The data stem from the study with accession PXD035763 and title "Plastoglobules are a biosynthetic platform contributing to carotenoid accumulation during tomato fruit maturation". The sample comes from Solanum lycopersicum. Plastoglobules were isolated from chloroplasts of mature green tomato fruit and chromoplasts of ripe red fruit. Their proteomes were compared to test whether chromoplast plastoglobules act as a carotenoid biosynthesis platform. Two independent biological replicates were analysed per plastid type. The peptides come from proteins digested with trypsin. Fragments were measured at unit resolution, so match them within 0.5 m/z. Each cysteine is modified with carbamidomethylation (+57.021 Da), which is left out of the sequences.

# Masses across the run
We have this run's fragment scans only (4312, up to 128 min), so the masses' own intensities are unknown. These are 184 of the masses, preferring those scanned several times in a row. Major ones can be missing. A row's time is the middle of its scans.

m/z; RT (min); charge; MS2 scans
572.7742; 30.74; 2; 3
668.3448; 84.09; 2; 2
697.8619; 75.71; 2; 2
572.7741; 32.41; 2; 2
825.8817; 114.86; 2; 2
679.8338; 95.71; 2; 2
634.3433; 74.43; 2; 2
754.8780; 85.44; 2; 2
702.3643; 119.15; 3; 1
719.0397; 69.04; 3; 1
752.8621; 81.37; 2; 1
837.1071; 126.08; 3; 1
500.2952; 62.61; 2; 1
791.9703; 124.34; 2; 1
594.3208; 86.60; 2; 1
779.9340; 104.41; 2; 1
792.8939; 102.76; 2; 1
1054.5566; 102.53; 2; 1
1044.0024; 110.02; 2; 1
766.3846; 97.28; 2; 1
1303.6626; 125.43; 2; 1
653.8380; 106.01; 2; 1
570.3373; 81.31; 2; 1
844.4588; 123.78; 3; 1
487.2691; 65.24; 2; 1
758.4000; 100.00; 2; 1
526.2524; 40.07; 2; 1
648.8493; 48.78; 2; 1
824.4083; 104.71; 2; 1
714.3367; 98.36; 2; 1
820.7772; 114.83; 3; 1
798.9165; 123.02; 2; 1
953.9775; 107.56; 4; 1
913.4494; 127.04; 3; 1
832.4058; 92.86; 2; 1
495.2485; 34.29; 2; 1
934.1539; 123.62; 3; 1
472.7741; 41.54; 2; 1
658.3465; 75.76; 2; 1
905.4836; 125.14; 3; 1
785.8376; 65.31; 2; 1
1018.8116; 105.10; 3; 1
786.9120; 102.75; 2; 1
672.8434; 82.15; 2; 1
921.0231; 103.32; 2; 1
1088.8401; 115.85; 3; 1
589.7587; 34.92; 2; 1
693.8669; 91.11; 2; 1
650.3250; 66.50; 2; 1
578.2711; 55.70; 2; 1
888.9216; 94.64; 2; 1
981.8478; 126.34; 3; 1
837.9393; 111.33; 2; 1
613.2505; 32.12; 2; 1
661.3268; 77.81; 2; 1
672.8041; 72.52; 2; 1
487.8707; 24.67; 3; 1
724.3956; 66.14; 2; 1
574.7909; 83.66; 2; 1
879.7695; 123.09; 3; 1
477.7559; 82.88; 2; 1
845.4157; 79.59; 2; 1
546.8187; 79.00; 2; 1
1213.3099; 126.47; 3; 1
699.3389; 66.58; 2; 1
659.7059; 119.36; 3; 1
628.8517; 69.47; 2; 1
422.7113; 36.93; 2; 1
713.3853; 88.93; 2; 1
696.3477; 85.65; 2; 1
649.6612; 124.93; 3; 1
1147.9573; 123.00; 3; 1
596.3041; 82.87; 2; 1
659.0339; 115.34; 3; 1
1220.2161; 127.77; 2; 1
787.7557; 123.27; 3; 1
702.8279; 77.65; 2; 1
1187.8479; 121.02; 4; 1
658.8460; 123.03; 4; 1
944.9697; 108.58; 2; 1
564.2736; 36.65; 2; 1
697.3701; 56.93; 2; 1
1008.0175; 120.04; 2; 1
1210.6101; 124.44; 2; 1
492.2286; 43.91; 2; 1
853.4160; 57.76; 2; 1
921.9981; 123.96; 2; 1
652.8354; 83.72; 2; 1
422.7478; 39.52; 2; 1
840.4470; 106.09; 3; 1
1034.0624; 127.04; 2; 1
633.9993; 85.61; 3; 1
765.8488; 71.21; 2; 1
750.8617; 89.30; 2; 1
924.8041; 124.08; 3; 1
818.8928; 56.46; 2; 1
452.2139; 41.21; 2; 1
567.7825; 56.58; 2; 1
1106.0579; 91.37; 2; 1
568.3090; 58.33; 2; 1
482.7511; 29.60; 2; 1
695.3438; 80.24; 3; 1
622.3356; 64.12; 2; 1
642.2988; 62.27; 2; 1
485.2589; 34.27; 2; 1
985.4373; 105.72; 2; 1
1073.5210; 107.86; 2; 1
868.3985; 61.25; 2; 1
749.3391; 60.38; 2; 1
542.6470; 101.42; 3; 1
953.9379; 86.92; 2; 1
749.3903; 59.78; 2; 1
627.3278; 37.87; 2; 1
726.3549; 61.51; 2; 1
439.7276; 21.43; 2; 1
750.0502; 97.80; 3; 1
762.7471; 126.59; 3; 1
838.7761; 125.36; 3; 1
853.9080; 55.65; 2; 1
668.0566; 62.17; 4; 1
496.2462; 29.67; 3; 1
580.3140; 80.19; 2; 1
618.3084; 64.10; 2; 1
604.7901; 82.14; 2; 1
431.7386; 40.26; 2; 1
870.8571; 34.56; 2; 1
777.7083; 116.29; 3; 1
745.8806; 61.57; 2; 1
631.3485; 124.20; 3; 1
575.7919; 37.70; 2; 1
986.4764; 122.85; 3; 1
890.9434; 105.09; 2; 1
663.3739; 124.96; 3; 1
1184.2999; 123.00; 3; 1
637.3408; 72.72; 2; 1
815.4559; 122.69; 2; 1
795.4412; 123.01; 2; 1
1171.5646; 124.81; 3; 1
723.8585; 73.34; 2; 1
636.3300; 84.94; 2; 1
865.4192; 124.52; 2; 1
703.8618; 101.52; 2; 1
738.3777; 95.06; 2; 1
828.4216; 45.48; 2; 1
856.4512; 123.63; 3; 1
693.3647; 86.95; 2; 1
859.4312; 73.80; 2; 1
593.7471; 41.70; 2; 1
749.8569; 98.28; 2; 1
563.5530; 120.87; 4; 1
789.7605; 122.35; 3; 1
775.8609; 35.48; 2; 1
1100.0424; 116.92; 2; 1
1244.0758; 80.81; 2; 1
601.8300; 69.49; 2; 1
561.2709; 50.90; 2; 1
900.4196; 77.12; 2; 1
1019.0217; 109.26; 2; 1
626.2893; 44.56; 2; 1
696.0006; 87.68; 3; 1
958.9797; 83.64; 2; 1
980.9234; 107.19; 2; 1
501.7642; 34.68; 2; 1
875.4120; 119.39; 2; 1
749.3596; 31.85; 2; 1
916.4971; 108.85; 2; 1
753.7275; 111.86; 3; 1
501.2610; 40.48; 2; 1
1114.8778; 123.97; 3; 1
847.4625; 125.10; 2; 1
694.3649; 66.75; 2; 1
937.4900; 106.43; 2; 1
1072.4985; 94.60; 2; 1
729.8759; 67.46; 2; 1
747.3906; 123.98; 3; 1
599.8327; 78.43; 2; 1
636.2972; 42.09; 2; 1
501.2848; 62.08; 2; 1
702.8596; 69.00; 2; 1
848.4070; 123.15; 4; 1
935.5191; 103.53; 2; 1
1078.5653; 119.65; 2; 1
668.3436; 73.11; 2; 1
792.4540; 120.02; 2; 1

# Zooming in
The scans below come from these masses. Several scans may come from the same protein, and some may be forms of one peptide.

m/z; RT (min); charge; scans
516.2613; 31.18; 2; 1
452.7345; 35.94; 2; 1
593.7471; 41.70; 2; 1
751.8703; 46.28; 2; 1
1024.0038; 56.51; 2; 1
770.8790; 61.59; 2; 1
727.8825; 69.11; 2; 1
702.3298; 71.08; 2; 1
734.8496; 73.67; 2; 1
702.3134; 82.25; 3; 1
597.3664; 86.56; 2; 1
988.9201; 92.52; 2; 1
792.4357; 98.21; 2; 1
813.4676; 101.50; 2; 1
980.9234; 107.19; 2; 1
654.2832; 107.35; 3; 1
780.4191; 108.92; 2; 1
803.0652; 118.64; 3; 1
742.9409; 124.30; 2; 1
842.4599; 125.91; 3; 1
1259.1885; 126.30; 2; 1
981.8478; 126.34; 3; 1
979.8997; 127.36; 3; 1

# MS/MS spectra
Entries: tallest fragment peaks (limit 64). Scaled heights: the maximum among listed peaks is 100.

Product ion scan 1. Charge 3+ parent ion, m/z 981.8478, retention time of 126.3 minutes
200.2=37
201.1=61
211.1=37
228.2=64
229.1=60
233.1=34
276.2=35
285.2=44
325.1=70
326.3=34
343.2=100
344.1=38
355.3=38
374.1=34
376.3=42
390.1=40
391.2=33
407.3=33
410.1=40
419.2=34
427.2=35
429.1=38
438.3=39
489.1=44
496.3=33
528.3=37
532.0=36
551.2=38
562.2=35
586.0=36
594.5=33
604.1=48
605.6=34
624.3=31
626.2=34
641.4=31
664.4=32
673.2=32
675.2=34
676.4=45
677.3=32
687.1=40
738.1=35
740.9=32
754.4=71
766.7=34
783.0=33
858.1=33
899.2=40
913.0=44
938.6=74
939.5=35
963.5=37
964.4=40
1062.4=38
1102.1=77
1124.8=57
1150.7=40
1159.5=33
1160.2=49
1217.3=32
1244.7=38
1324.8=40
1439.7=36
Call: EVNIGIDPYEVFQDAEWALLIGAKPR
Estimated probability: 0.99
Source protein: Malate dehydrogenase [NADP], chloroplastic (mdh, Q5NE17)
Ions assigned: y5 = 528.3, y6 = 641.4, y7 = 754.4, y9 = 938.6, y10 = 1124.8, y12 = 1324.8, y13 = 1439.7, y15++ = 858.1, y19++ = 1102.1, y20++ = 1159.5, y22++ = 1244.7, b3 = 343.2, b2-H2O = 211.1, b3-H2O = 325.1, a2 = 201.1, y9 13C = 939.5

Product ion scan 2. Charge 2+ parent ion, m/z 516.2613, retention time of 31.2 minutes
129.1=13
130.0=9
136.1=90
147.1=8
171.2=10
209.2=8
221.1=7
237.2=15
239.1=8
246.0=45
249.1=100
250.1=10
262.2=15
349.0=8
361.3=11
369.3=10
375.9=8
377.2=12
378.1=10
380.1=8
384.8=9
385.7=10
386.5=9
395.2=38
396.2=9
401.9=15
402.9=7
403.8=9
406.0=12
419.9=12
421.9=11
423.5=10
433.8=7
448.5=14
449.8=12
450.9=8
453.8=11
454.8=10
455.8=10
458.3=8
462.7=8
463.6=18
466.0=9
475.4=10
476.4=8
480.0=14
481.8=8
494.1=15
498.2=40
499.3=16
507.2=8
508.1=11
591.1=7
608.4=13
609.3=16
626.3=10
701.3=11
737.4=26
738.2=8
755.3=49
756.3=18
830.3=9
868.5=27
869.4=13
Call: YIEQHVDK
Estimated probability: 0.99
Source protein: Serine aminopeptidase S33 domain-containing protein (LOC101255589, A0A3Q7GDH4)
Ions assigned: y1 = 147.1, y2 = 262.2, y3 = 361.3, y4 = 498.2, y5 = 626.3, y6 = 755.3, y7 = 868.5, b3 = 406.0, y1-H2O = 129.1, y5-NH3 = 609.3, y6-H2O = 737.4, a2 = 249.1, parent-H2O++ = 507.2, y4 13C = 499.3, y6-H2O 13C = 738.2, y6 13C = 756.3, y7 13C = 869.4

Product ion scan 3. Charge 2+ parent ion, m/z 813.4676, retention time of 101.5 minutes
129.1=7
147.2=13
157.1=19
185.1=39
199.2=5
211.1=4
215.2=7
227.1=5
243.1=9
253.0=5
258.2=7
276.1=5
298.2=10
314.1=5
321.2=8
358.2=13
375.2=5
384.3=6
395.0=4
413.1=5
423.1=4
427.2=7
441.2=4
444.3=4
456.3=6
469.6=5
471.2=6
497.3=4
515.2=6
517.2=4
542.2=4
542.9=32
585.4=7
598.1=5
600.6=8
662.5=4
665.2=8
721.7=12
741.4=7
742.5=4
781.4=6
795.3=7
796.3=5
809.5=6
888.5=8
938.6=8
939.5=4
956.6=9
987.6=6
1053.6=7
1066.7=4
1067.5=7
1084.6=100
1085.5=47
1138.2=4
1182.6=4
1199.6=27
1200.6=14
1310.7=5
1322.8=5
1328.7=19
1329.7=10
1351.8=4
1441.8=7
Call: ALLEDPVFRPLVEK
Estimated probability: 0.99
Source protein: Plant heme peroxidase family profile domain-containing protein (LOC101258987, A0A3Q7IS88)
Ions assigned: y1 = 147.2, y2 = 276.1, y3 = 375.2, y5 = 585.4, y6 = 741.4, y7 = 888.5, y8 = 987.6, y9 = 1084.6, y9++ = 542.9, y10 = 1199.6, y10++ = 600.6, y11 = 1328.7, y11++ = 665.2, y12 = 1441.8, y12++ = 721.7, b2 = 185.1, b3 = 298.2, b4 = 427.2, b5 = 542.2, y1-H2O = 129.1, y2-H2O = 258.2, y3-NH3 = 358.2, y4-NH3 = 471.2, y9-H2O = 1066.7, y10-NH3 = 1182.6, y11-H2O = 1310.7, a2 = 157.1, a12 = 1322.8, y9 13C = 1085.5, y10 13C = 1200.6, y11 13C = 1329.7

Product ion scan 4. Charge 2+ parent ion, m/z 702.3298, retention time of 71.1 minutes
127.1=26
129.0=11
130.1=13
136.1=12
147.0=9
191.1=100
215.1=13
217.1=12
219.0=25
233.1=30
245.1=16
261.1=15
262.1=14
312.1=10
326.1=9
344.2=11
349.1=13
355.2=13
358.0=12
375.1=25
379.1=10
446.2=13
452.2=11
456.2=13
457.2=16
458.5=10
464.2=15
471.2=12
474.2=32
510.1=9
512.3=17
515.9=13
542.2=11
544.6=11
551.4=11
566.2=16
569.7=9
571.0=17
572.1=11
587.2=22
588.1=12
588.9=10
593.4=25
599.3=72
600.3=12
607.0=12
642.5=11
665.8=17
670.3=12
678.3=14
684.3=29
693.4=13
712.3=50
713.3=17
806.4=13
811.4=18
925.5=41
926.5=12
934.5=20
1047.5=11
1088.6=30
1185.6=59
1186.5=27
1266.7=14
Call: M[Oxidation]APYNVISYSDK
Estimated probability: 0.99
Source protein: Serine aminopeptidase S33 domain-containing protein (LOC101255589, A0A3Q7GDH4)
Ions assigned: y1 = 147.0, y3 = 349.1, y4 = 512.3, y5 = 599.3, y6 = 712.3, y7 = 811.4, y8 = 925.5, y9 = 1088.6, y10 = 1185.6, b2 = 219.0, y1-H2O = 129.0, y1-NH3 = 130.1, y2-NH3 = 245.1, a2 = 191.1, b5 or y10++ = 593.4, parent-H2O++ = 693.4, immonium Y = 136.1, y5 13C = 600.3, y6 13C = 713.3, y8 13C = 926.5, y10 13C = 1186.5

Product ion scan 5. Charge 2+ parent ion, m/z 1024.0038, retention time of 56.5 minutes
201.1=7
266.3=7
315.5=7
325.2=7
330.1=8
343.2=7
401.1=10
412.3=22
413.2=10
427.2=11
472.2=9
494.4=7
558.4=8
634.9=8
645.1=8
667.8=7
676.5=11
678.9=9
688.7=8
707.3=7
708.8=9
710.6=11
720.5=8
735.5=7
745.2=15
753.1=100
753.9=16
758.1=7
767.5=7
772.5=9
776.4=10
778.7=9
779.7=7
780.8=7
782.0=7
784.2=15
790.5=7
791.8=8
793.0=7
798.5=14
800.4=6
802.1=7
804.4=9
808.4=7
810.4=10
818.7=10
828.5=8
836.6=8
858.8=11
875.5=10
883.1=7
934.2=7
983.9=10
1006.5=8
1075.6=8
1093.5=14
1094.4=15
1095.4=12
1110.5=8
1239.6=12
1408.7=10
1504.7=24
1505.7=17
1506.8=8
Call: AAEEAAPPAPTATAEGEAPPAK
Estimated probability: 0.90
Source protein: Uncharacterized protein (LOC101266666, A0A3Q7I593)
Ions assigned: y4 = 412.3, y8 = 798.5, y13 = 1239.6, y16 = 1504.7, y16++ = 753.1, b4 = 401.1, b5 = 472.2, b9 = 808.4, b11 = 1006.5, y2-NH3 = 201.1, b9-H2O = 790.5, y16 13C = 1505.7

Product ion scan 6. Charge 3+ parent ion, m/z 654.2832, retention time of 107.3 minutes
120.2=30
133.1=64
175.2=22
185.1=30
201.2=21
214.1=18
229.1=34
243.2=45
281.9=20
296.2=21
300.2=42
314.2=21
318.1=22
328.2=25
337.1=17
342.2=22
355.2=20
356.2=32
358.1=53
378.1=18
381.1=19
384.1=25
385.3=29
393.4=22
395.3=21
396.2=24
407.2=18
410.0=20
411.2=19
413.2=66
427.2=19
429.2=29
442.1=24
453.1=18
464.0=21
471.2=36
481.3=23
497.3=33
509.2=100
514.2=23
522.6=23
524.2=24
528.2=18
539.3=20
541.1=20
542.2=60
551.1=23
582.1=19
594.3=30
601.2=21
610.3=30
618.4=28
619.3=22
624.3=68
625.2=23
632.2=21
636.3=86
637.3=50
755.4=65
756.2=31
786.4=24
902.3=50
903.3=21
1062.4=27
Call: APSQTFPGLCFMDSSCR
Estimated probability: 0.99
Source protein: Flower-specific gamma-thionin-like protein/acidic protein (TPP3, Q40128)
Ions assigned: y1 = 175.2, y4 = 509.2, y5 = 624.3, y6 = 755.4, y6++ = 378.1, y7 = 902.3, y8 = 1062.4, b4 = 384.1, b8 = 786.4, immonium F = 120.2, y5 13C = 625.2, y6 13C = 756.2, y7 13C = 903.3

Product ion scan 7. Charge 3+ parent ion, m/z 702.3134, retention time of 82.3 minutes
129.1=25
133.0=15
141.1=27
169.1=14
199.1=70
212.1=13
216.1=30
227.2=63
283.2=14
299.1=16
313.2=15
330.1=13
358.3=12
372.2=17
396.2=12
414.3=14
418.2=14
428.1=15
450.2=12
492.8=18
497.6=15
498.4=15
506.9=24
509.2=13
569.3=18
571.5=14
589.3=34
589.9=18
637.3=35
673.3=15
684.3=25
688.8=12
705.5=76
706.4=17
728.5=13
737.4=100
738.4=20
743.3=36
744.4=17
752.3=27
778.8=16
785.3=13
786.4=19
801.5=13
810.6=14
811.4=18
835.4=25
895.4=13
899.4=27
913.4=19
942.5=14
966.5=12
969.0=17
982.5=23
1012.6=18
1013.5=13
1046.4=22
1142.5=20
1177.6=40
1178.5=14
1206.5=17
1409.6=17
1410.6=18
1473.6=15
Against scan 6, the neutral mass is about 144.09 Da heavier. Shared peaks include scan 6's b8. Shifted by that mass: scan 6's y6 to 899.4 (y7 here), y7 to 1046.4 (y8 here).
Call: APSQTFPGLCFM[Oxidation]DSSCRK
Estimated probability: 0.99
Source protein: Flower-specific gamma-thionin-like protein/acidic protein (TPP3, Q40128)
Ions assigned: y5 = 637.3, y6 = 752.3, y7 = 899.4, y8 = 1046.4, y11++ = 688.8, y12 = 1473.6, y12++ = 737.4, y16++ = 969.0, b2 = 169.1, b8 = 786.4, y1-H2O = 129.1, y12-H2O++ = 728.5, a2 = 141.1, b9++ or y7++ = 450.2, y9 or b11 = 1206.5

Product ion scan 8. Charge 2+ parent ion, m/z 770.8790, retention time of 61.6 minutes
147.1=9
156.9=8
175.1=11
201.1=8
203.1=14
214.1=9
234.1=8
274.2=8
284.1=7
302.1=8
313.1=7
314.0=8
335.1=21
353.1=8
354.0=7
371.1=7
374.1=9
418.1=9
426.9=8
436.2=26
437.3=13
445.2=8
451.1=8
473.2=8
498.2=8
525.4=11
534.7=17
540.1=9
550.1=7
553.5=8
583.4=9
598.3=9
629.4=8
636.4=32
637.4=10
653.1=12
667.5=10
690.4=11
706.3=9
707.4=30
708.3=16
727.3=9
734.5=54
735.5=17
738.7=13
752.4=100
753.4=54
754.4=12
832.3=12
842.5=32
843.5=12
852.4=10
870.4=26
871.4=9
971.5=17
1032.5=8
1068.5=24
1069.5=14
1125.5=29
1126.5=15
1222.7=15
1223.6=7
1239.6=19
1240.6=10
Call: SDVNGPTYASITTSK
Estimated probability: 0.99
Source protein: Peptidyl-prolyl cis-trans isomerase (LOC101257104, A0A3Q7HWU3)
Ions assigned: y1 = 147.1, y2 = 234.1, y3 = 335.1, y4 = 436.2, y6 = 636.4, y7 = 707.4, y8 = 870.4, y9 = 971.5, y10 = 1068.5, y10++ = 534.7, y11 = 1125.5, y12 = 1239.6, y14++ = 727.3, b2 = 203.1, b3 = 302.1, b5 = 473.2, y4-H2O = 418.1, y8-H2O++ = 426.9, b3-H2O = 284.1, a2 = 175.1, a3 = 274.2, a5 = 445.2, y6 13C = 637.4, y7 13C = 708.3, y8 13C = 871.4, y10 13C = 1069.5, y11 13C = 1126.5, y12 13C = 1240.6

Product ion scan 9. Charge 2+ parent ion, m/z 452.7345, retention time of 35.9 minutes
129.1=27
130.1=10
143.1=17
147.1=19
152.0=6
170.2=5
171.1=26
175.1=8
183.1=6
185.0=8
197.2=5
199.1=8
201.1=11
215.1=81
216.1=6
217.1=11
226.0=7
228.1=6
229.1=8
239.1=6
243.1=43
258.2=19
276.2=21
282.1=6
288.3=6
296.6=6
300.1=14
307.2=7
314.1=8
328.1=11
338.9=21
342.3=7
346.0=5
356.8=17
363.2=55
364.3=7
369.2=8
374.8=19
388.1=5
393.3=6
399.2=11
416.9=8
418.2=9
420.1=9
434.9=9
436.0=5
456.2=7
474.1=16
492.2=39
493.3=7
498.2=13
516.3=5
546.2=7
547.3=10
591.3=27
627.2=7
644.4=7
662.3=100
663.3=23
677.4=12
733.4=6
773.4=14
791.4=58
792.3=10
Call: LEAVESEK
Estimated probability: 0.99
Source protein: Uncharacterized protein (A0A3Q7IA95)
Ions assigned: y1 = 147.1, y2 = 276.2, y3 = 363.2, y4 = 492.2, y5 = 591.3, y6 = 662.3, y7 = 791.4, b2 = 243.1, b3 = 314.1, y1-H2O = 129.1, y2-H2O = 258.2, y6-H2O = 644.4, y7-H2O = 773.4, a2 = 215.1, y3 13C = 364.3, y4 13C = 493.3, y6 13C = 663.3, y7 13C = 792.3

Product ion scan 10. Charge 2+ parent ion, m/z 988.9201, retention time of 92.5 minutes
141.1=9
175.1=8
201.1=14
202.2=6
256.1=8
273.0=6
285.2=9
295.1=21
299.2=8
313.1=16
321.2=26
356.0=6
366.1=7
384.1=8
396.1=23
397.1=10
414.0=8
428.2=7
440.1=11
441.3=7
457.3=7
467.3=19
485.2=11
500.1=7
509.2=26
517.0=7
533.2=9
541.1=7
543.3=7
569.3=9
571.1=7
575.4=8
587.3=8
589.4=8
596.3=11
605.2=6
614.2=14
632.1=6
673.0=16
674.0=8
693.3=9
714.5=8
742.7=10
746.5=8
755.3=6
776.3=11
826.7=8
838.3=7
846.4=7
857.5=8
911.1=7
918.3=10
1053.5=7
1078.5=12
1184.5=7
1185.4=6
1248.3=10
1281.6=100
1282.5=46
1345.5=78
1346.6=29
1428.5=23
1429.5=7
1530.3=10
Against scan 6, this peptide measures about 16.00 Da heavier. The peaks in common include that scan's b4, y1 and y4. Moved by the same mass: that scan's y7 to 918.3, y8 to 1078.5.
Call: APSQTFPGLCFM[Oxidation]DSSCR
Estimated probability: 0.99
Source protein: Flower-specific gamma-thionin-like protein/acidic protein (TPP3, Q40128)
Ions assigned: y1 = 175.1, y4 = 509.2, y7 = 918.3, y8 = 1078.5, y9++ = 596.3, y11 = 1345.5, b3 = 256.1, b4 = 384.1, b5 = 485.2, y9-H2O++ = 587.3, b4-H2O = 366.1, b5-H2O = 467.3, b6-H2O = 614.2, a2 = 141.1, a4 = 356.0, a5 = 457.3, y11 13C = 1346.6

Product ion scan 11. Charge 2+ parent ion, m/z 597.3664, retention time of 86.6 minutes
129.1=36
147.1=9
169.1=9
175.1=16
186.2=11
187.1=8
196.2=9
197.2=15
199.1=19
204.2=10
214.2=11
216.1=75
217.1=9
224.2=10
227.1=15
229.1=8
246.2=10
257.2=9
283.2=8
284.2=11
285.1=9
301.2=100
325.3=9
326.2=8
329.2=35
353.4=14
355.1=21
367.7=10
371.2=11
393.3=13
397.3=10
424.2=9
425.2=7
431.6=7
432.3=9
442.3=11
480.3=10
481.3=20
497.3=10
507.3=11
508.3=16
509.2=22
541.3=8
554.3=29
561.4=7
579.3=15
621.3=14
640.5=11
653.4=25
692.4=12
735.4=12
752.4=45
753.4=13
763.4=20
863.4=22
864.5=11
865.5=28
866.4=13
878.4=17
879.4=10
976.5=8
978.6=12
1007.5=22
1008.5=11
Call: TNILVVGPVPGK
Estimated probability: 0.99
Source protein: Cytochrome f (petA, Q2MI87)
Ions assigned: y1 = 147.1, y2 = 204.2, y5 = 497.3, y6 = 554.3, y7 = 653.4, y8 = 752.4, y9 = 865.5, y10 = 978.6, b2 = 216.1, b3 = 329.2, b4 = 442.3, b5 = 541.3, b6 = 640.5, y1-H2O = 129.1, y2-H2O = 186.2, y3-H2O = 283.2, y3-NH3 = 284.2, y5-NH3 = 480.3, b2-NH3 = 199.1, b4-H2O = 424.2, y3 or a3 = 301.2, y8 13C = 753.4, y9 13C = 866.4

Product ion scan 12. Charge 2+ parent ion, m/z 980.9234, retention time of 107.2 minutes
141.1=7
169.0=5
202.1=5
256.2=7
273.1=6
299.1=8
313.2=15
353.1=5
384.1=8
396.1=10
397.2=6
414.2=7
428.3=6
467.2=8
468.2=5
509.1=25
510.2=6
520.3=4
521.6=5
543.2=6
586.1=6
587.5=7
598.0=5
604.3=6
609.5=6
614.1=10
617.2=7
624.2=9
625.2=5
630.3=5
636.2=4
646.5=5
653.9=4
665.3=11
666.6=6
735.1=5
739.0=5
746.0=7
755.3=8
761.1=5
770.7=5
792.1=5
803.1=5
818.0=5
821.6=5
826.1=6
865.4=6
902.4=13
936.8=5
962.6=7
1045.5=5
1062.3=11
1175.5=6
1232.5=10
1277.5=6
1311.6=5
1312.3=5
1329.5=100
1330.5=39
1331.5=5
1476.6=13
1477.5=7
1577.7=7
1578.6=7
Same neutral mass as scan 6, in a different charge state and at about the same time. The peaks in common include that scan's b4, y4, y5, y6, y7 and y8.
Call: APSQTFPGLCFMDSSCR
Estimated probability: 0.99
Source protein: Flower-specific gamma-thionin-like protein/acidic protein (TPP3, Q40128)
Ions assigned: y4 = 509.1, y5 = 624.2, y6 = 755.3, y7 = 902.4, y8 = 1062.3, y9 = 1175.5, y10 = 1232.5, y11 = 1329.5, y11++ = 665.3, y12 = 1476.6, y12++ = 739.0, y13 = 1577.7, b2 = 169.0, b3 = 256.2, b4 = 384.1, y11-H2O = 1311.6, b5-H2O = 467.2, a2 = 141.1, a6 = 604.3, y4 13C = 510.2, y5 13C = 625.2, y11 13C = 1330.5, y12 13C = 1477.5, y13 13C = 1578.6

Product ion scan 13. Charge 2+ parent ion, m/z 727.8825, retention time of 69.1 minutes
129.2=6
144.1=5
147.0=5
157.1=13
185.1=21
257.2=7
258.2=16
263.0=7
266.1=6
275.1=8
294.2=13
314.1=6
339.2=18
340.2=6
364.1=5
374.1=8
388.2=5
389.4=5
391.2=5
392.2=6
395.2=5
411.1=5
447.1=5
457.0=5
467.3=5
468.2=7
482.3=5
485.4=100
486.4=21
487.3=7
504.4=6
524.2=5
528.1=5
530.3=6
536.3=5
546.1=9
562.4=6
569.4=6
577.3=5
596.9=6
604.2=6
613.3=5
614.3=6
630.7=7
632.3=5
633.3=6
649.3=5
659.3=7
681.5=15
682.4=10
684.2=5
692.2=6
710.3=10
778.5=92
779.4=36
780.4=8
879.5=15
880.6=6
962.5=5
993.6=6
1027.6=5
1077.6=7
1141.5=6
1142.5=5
Call: IAEDM[Oxidation]TPPVPLQK
Estimated probability: 0.99
Source protein: Serine aminopeptidase S33 domain-containing protein (LOC101255589, A0A3Q7GDH4)
Ions assigned: y1 = 147.0, y2 = 275.1, y3 = 388.2, y4 = 485.4, y6 = 681.5, y7 = 778.5, y8 = 879.5, b2 = 185.1, b3 = 314.1, y1-H2O = 129.2, y2-H2O = 257.2, y2-NH3 = 258.2, y4-H2O = 467.3, b4-H2O = 411.1, b6-H2O = 659.3, a2 = 157.1, a6 = 649.3, y4 13C = 486.4, y7 13C = 779.4, y8 13C = 880.6

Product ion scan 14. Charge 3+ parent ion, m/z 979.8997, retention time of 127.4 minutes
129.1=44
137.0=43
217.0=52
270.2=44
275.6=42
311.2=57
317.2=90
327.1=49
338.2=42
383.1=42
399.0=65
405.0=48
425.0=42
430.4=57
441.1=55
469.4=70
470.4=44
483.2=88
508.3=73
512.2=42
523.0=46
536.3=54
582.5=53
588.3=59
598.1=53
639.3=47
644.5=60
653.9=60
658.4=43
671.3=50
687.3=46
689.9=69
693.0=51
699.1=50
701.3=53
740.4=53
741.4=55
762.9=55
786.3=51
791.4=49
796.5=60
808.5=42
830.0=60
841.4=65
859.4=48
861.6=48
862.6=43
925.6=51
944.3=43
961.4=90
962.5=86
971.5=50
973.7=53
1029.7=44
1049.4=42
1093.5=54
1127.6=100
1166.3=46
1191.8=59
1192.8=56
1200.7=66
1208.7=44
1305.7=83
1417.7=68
Call: SLQNGIVVNLLGLGAAILGM[Oxidation]QATVGTLVAK
Estimated probability: 0.90
Source protein: Protein TIC 21, chloroplastic (A0A3Q7FCL8)
Ions assigned: y3 = 317.2, y4 = 430.4, y6 = 588.3, y7 = 687.3, y9 = 859.4, y12 = 1191.8, y14 = 1417.7, y27++ = 1305.7, b9 = 925.6, b12 = 1208.7, y12 13C = 1192.8

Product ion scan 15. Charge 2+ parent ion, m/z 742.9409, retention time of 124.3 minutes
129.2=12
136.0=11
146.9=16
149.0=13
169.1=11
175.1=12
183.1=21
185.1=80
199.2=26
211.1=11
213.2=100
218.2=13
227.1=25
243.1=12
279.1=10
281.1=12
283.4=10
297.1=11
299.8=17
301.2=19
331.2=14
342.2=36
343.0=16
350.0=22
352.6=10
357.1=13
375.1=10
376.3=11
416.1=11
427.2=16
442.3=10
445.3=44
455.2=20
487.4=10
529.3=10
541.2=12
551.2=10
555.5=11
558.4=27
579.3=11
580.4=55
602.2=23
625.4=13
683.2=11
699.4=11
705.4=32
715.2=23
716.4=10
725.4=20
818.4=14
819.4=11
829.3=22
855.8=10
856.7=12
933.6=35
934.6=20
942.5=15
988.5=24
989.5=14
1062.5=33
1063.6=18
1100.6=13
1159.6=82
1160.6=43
Call: LVLPEDLFINIAK
Estimated probability: 0.99
Source protein: Reticulon-like protein (LOC101259405, A0A3Q7J301)
Ions assigned: y2 = 218.2, y3 = 331.2, y4 = 445.3, y5 = 558.4, y6 = 705.4, y7 = 818.4, y8 = 933.6, y9 = 1062.5, y10 = 1159.6, y10++ = 580.4, b2 = 213.2, y1-H2O = 129.2, y4-H2O = 427.2, a2 = 185.1, y8 13C = 934.6, y9 13C = 1063.6, y10 13C = 1160.6

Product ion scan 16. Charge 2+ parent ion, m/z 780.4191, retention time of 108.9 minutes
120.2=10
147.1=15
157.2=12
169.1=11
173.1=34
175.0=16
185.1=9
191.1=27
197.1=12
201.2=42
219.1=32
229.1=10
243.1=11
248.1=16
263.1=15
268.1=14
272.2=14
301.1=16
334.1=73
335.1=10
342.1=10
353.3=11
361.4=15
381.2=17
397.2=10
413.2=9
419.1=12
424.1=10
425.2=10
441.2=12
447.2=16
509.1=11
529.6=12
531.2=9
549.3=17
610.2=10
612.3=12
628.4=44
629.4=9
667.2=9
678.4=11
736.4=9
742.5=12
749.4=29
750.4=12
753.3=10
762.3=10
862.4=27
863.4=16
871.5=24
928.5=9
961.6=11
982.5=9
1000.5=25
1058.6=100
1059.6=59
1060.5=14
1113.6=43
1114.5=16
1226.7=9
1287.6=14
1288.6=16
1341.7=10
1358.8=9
Call: AFDILEENPGLITK
Estimated probability: 0.99
Source protein: serine C-palmitoyltransferase (A0A3Q7ITK2)
Ions assigned: y1 = 147.1, y2 = 248.1, y5 = 531.2, y6 = 628.4, y7 = 742.5, y8 = 871.5, y9 = 1000.5, y10 = 1113.6, y11 = 1226.7, y12 = 1341.7, b2 = 219.1, b3 = 334.1, b4 = 447.2, y9-H2O = 982.5, b2-H2O = 201.2, a2 = 191.1, a4 = 419.1, y6 13C = 629.4, y10 13C = 1114.5

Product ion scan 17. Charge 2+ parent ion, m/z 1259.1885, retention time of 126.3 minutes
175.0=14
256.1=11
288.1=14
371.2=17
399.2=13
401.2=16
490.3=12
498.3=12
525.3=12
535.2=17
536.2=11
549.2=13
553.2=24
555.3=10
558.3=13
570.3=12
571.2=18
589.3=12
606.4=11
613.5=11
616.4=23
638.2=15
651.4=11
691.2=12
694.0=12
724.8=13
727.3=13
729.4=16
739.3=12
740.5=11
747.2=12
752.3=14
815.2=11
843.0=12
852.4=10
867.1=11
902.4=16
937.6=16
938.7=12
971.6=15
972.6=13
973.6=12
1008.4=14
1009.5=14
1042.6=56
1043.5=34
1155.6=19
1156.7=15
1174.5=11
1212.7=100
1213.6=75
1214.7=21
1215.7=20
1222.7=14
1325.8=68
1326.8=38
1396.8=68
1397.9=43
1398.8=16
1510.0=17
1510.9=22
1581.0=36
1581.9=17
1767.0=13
Call: ATTESVYNAALALGIANQLTNILR
Estimated probability: 0.99
Source protein: Phytoene synthase 1, chloroplastic (PSY1, P08196) (or a close relative)
Ions assigned: y1 = 175.0, y2 = 288.1, y3 = 401.2, y5 = 616.4, y6 = 729.4, y8 = 971.6, y9 = 1042.6, y10 = 1155.6, y11 = 1212.7, y12 = 1325.8, y13 = 1396.8, y14 = 1510.0, y15 = 1581.0, b5 = 490.3, b6 = 589.3, b7 = 752.3, b10 = 1008.4, y4-NH3 = 498.3, b3-H2O = 256.1, b6-H2O = 571.2, b12-H2O = 1174.5, y9 13C = 1043.5, y10 13C = 1156.7, y11 13C = 1213.6, y12 13C = 1326.8, y13 13C = 1397.9, y15 13C = 1581.9

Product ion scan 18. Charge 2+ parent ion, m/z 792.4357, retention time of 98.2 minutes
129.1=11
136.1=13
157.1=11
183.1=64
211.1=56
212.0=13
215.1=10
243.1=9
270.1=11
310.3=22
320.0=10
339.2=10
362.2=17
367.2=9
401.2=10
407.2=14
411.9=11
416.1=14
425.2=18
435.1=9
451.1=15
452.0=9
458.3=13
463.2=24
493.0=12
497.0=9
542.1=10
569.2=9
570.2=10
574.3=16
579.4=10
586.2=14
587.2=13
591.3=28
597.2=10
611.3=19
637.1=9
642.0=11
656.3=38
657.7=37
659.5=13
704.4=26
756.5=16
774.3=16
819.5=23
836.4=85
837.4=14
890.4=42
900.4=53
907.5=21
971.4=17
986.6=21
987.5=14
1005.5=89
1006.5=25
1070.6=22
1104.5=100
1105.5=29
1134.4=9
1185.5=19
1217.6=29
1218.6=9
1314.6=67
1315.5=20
Call: GVIPLVDADIQTSGAK
Estimated probability: 0.99
Source protein: CBM20 domain-containing protein (LOC101263849, A0A3Q7I8W8)
Ions assigned: y4 = 362.2, y5 = 463.2, y6 = 591.3, y7 = 704.4, y8 = 819.5, y9 = 890.4, y10 = 1005.5, y11 = 1104.5, y12 = 1217.6, y13 = 1314.6, y13++ = 657.7, b2 = 157.1, b3 = 270.1, b4 = 367.2, b6 = 579.4, y6-NH3 = 574.3, a4 = 339.2, a2 or y1-H2O = 129.1, y10 13C = 1006.5, y11 13C = 1105.5, y12 13C = 1218.6, y13 13C = 1315.5

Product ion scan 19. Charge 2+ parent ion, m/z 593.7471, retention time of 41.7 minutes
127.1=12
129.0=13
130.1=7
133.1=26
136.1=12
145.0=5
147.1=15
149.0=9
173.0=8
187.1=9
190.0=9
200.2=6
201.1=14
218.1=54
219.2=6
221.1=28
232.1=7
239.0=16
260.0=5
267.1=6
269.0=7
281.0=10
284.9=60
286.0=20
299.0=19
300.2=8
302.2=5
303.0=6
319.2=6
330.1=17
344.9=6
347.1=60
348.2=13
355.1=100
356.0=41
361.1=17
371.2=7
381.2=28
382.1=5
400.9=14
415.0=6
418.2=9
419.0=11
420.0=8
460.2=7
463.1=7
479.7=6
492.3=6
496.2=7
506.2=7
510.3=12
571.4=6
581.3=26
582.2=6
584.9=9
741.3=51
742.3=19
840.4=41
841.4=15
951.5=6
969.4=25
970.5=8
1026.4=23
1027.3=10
Call: CGEVCAEYAK
Estimated probability: 0.99
Source protein: Phytoene synthase 1, chloroplastic (PSY1, P08196) (or a close relative)
Ions assigned: y1 = 147.1, y3 = 381.2, y4 = 510.3, y5 = 581.3, y6 = 741.3, y6++ = 371.2, y7 = 840.4, y8 = 969.4, y9 = 1026.4, b3 = 347.1, y1-H2O = 129.0, y4-H2O = 492.3, a1 = 133.1, a2 = 190.0, a3 = 319.2, a4 = 418.2, y2-NH3 or b2-NH3 = 201.1, y2 or b2 = 218.1, parent-H2O++ = 584.9, immonium Y = 136.1, y3 13C = 382.1, y5 13C = 582.2, y6 13C = 742.3, y7 13C = 841.4, y8 13C = 970.5, y9 13C = 1027.3

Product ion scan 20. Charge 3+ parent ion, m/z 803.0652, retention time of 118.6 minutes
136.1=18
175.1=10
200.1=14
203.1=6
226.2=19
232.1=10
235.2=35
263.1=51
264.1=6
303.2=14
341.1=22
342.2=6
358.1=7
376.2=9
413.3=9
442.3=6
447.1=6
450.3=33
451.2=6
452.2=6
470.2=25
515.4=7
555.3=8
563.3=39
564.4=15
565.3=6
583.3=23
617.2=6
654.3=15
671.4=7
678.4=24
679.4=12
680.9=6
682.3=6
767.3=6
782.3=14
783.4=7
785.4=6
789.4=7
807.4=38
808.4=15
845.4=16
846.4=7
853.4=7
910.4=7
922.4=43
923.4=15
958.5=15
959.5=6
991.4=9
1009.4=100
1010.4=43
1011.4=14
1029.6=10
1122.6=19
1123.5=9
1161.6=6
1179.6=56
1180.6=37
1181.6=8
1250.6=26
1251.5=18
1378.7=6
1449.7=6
Call: VYLPQDELAQAGLSDEDIFAGR
Estimated probability: 0.99
Source protein: Phytoene synthase 1, chloroplastic (PSY1, P08196)
Ions assigned: y1 = 175.1, y2 = 232.1, y3 = 303.2, y4 = 450.3, y5 = 563.3, y6 = 678.4, y7 = 807.4, y8 = 922.4, y9 = 1009.4, y10 = 1122.6, y11 = 1179.6, y12 = 1250.6, y13 = 1378.7, y14 = 1449.7, y15++ = 782.3, b2 = 263.1, b3 = 376.2, b7 = 845.4, b8 = 958.5, b9 = 1029.6, y7-H2O = 789.4, y9-H2O = 991.4, y11-H2O = 1161.6, y13-H2O++ = 680.9, b5-H2O = 583.3, a2 = 235.2, immonium Y = 136.1, y4 13C = 451.2, y5 13C = 564.4, y6 13C = 679.4, y7 13C = 808.4, y8 13C = 923.4, b8 13C = 959.5, y9 13C = 1010.4, y10 13C = 1123.5, y11 13C = 1180.6, y12 13C = 1251.5

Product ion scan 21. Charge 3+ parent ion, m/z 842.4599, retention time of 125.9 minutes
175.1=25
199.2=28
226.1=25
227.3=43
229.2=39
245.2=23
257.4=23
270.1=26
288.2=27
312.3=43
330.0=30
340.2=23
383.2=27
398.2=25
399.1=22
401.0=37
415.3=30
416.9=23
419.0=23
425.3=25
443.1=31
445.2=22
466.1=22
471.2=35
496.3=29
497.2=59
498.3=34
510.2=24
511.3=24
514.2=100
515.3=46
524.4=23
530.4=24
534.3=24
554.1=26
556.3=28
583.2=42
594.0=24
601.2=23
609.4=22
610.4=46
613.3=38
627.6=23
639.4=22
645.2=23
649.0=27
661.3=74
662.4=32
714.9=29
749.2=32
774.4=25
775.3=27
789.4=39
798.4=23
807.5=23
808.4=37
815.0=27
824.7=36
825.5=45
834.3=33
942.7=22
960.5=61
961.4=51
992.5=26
Call: LISSLLPGQDVIESLGEIFPGNAR
Estimated probability: 0.90
Source protein: CBM20 domain-containing protein (LOC101263849, A0A3Q7I8W8)
Ions assigned: y1 = 175.1, y5 = 514.2, y6 = 661.3, y7 = 774.4, y9 = 960.5, y12++ = 645.2, b2 = 227.3, b4-H2O = 383.2, b6-H2O = 609.4, a2 = 199.2, b5-H2O or y5-H2O = 496.3, y5 13C = 515.3, y6 13C = 662.4

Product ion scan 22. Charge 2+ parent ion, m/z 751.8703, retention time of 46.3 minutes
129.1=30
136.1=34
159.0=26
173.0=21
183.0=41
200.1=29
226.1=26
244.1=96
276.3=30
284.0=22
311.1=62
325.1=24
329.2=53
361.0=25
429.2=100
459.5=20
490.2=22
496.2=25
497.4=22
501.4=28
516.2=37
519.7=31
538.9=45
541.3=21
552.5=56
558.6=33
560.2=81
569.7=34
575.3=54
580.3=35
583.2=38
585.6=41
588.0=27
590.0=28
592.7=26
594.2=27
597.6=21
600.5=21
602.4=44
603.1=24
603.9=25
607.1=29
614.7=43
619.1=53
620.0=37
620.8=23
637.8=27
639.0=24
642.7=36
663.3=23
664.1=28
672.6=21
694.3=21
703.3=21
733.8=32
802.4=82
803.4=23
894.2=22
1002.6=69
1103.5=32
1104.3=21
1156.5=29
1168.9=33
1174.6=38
Call: EAQATTVVQTDDPK
Estimated probability: 0.99
Source protein: Malate dehydrogenase [NADP], chloroplastic (mdh, Q5NE17)
Ions assigned: y2 = 244.1, y5 = 575.3, y6 = 703.3, y7 = 802.4, y9 = 1002.6, y10 = 1103.5, y10++ = 552.5, y11 = 1174.6, y11++ = 588.0, b3 = 329.2, b5 = 501.4, b6 = 602.4, y1-H2O = 129.1, b3-H2O = 311.1, a2 = 173.0, y7 13C = 803.4, y10 13C = 1104.3

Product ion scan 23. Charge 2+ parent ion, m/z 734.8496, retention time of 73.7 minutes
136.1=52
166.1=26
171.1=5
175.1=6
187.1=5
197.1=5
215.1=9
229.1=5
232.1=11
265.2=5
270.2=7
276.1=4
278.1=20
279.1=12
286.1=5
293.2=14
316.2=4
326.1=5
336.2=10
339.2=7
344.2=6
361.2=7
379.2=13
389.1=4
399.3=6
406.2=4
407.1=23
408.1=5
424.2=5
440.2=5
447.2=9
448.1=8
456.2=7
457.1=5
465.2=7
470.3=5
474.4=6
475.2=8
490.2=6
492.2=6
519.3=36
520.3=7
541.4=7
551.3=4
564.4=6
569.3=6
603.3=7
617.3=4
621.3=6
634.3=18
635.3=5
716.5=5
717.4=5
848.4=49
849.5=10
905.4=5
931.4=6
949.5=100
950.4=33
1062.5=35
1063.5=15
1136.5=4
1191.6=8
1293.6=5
Call: GGYEITITDASEGR
Estimated probability: 0.99
Source protein: Cytochrome f (petA, Q2MI87)
Ions assigned: y1 = 175.1, y2 = 232.1, y3 = 361.2, y5 = 519.3, y6 = 634.3, y8 = 848.4, y9 = 949.5, y9++ = 475.2, y10 = 1062.5, y11 = 1191.6, b3 = 278.1, b4 = 407.1, b6 = 621.3, y2-NH3 = 215.1, y3-NH3 = 344.2, y6-NH3 = 617.3, y9-H2O = 931.4, b4-H2O = 389.1, b6-H2O = 603.3, b7-H2O = 716.5, a4 = 379.2, a5 = 492.2, immonium Y = 136.1, b4 13C = 408.1, y6 13C = 635.3, y8 13C = 849.5, y10 13C = 1063.5

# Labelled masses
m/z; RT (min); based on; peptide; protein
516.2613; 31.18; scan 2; YIEQHVDK; Serine aminopeptidase S33 domain-containing protein (A0A3Q7GDH4)
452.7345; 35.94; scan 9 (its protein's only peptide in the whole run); LEAVESEK; Uncharacterized protein (A0A3Q7IA95) (rests on one peptide)
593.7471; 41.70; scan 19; CGEVCAEYAK; PSY1 (or a close relative)
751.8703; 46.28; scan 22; EAQATTVVQTDDPK; mdh
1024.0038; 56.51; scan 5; AAEEAAPPAPTATAEGEAPPAK; Uncharacterized protein (A0A3Q7I593)
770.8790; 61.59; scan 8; SDVNGPTYASITTSK; Peptidyl-prolyl cis-trans isomerase (A0A3Q7HWU3)
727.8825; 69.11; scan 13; IAEDM[Oxidation]TPPVPLQK; Serine aminopeptidase S33 domain-containing protein (A0A3Q7GDH4)
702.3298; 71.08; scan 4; M[Oxidation]APYNVISYSDK; Serine aminopeptidase S33 domain-containing protein (A0A3Q7GDH4)
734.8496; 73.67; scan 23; GGYEITITDASEGR; petA
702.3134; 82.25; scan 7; APSQTFPGLCFM[Oxidation]DSSCRK; TPP3
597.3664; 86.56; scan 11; TNILVVGPVPGK; petA
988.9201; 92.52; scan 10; APSQTFPGLCFM[Oxidation]DSSCR; TPP3
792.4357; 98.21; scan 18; GVIPLVDADIQTSGAK; CBM20 domain-containing protein (A0A3Q7I8W8)
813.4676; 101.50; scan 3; ALLEDPVFRPLVEK; Plant heme peroxidase family profile domain-containing protein (A0A3Q7IS88)
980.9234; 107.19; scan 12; APSQTFPGLCFMDSSCR; TPP3
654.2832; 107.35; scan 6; APSQTFPGLCFMDSSCR; TPP3
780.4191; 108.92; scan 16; AFDILEENPGLITK; serine C-palmitoyltransferase (A0A3Q7ITK2)
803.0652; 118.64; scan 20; VYLPQDELAQAGLSDEDIFAGR; PSY1
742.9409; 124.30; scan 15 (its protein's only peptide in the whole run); LVLPEDLFINIAK; Reticulon-like protein (A0A3Q7J301) (rests on one peptide)
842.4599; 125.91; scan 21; LISSLLPGQDVIESLGEIFPGNAR; CBM20 domain-containing protein (A0A3Q7I8W8)
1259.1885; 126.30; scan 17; ATTESVYNAALALGIANQLTNILR; PSY1 (or a close relative)
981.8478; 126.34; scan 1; EVNIGIDPYEVFQDAEWALLIGAKPR; mdh
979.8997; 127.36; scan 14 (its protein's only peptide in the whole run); SLQNGIVVNLLGLGAAILGM[Oxidation]QATVGTLVAK; Protein TIC 21, chloroplastic (A0A3Q7FCL8) (rests on one peptide)

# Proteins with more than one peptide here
- Scans 1 and 22: 2 peptides of Malate dehydrogenase [NADP], chloroplastic (mdh, Q5NE17). These scans cover residues 59-72 and 162-187 of its 442 residues.
- Scans 2, 4 and 13: 3 peptides of Serine aminopeptidase S33 domain-containing protein (LOC101255589, A0A3Q7GDH4). These scans cover residues 247-259, 292-303 and 318-325 of its 397 residues.
- Scans 6, 7, 10 and 12: 2 peptides of Flower-specific gamma-thionin-like protein/acidic protein (TPP3, Q40128). These scans cover residues 31-48 of its 105 residues.
- Scans 11 and 23: 2 peptides of Cytochrome f (petA, Q2MI87). These scans cover residues 145-156 and 223-236 of its 320 residues.
- Scans 17, 19 and 20: 3 peptides of Phytoene synthase 1, chloroplastic (PSY1, P08196). These scans cover residues 124-133, 263-286 and 297-318 of its 412 residues. 2 of the peptides could also come from a close relative.
- Scans 18 and 21: 2 peptides of CBM20 domain-containing protein (LOC101263849, A0A3Q7I8W8). These scans cover residues 870-885 and 965-988 of its 1202 residues.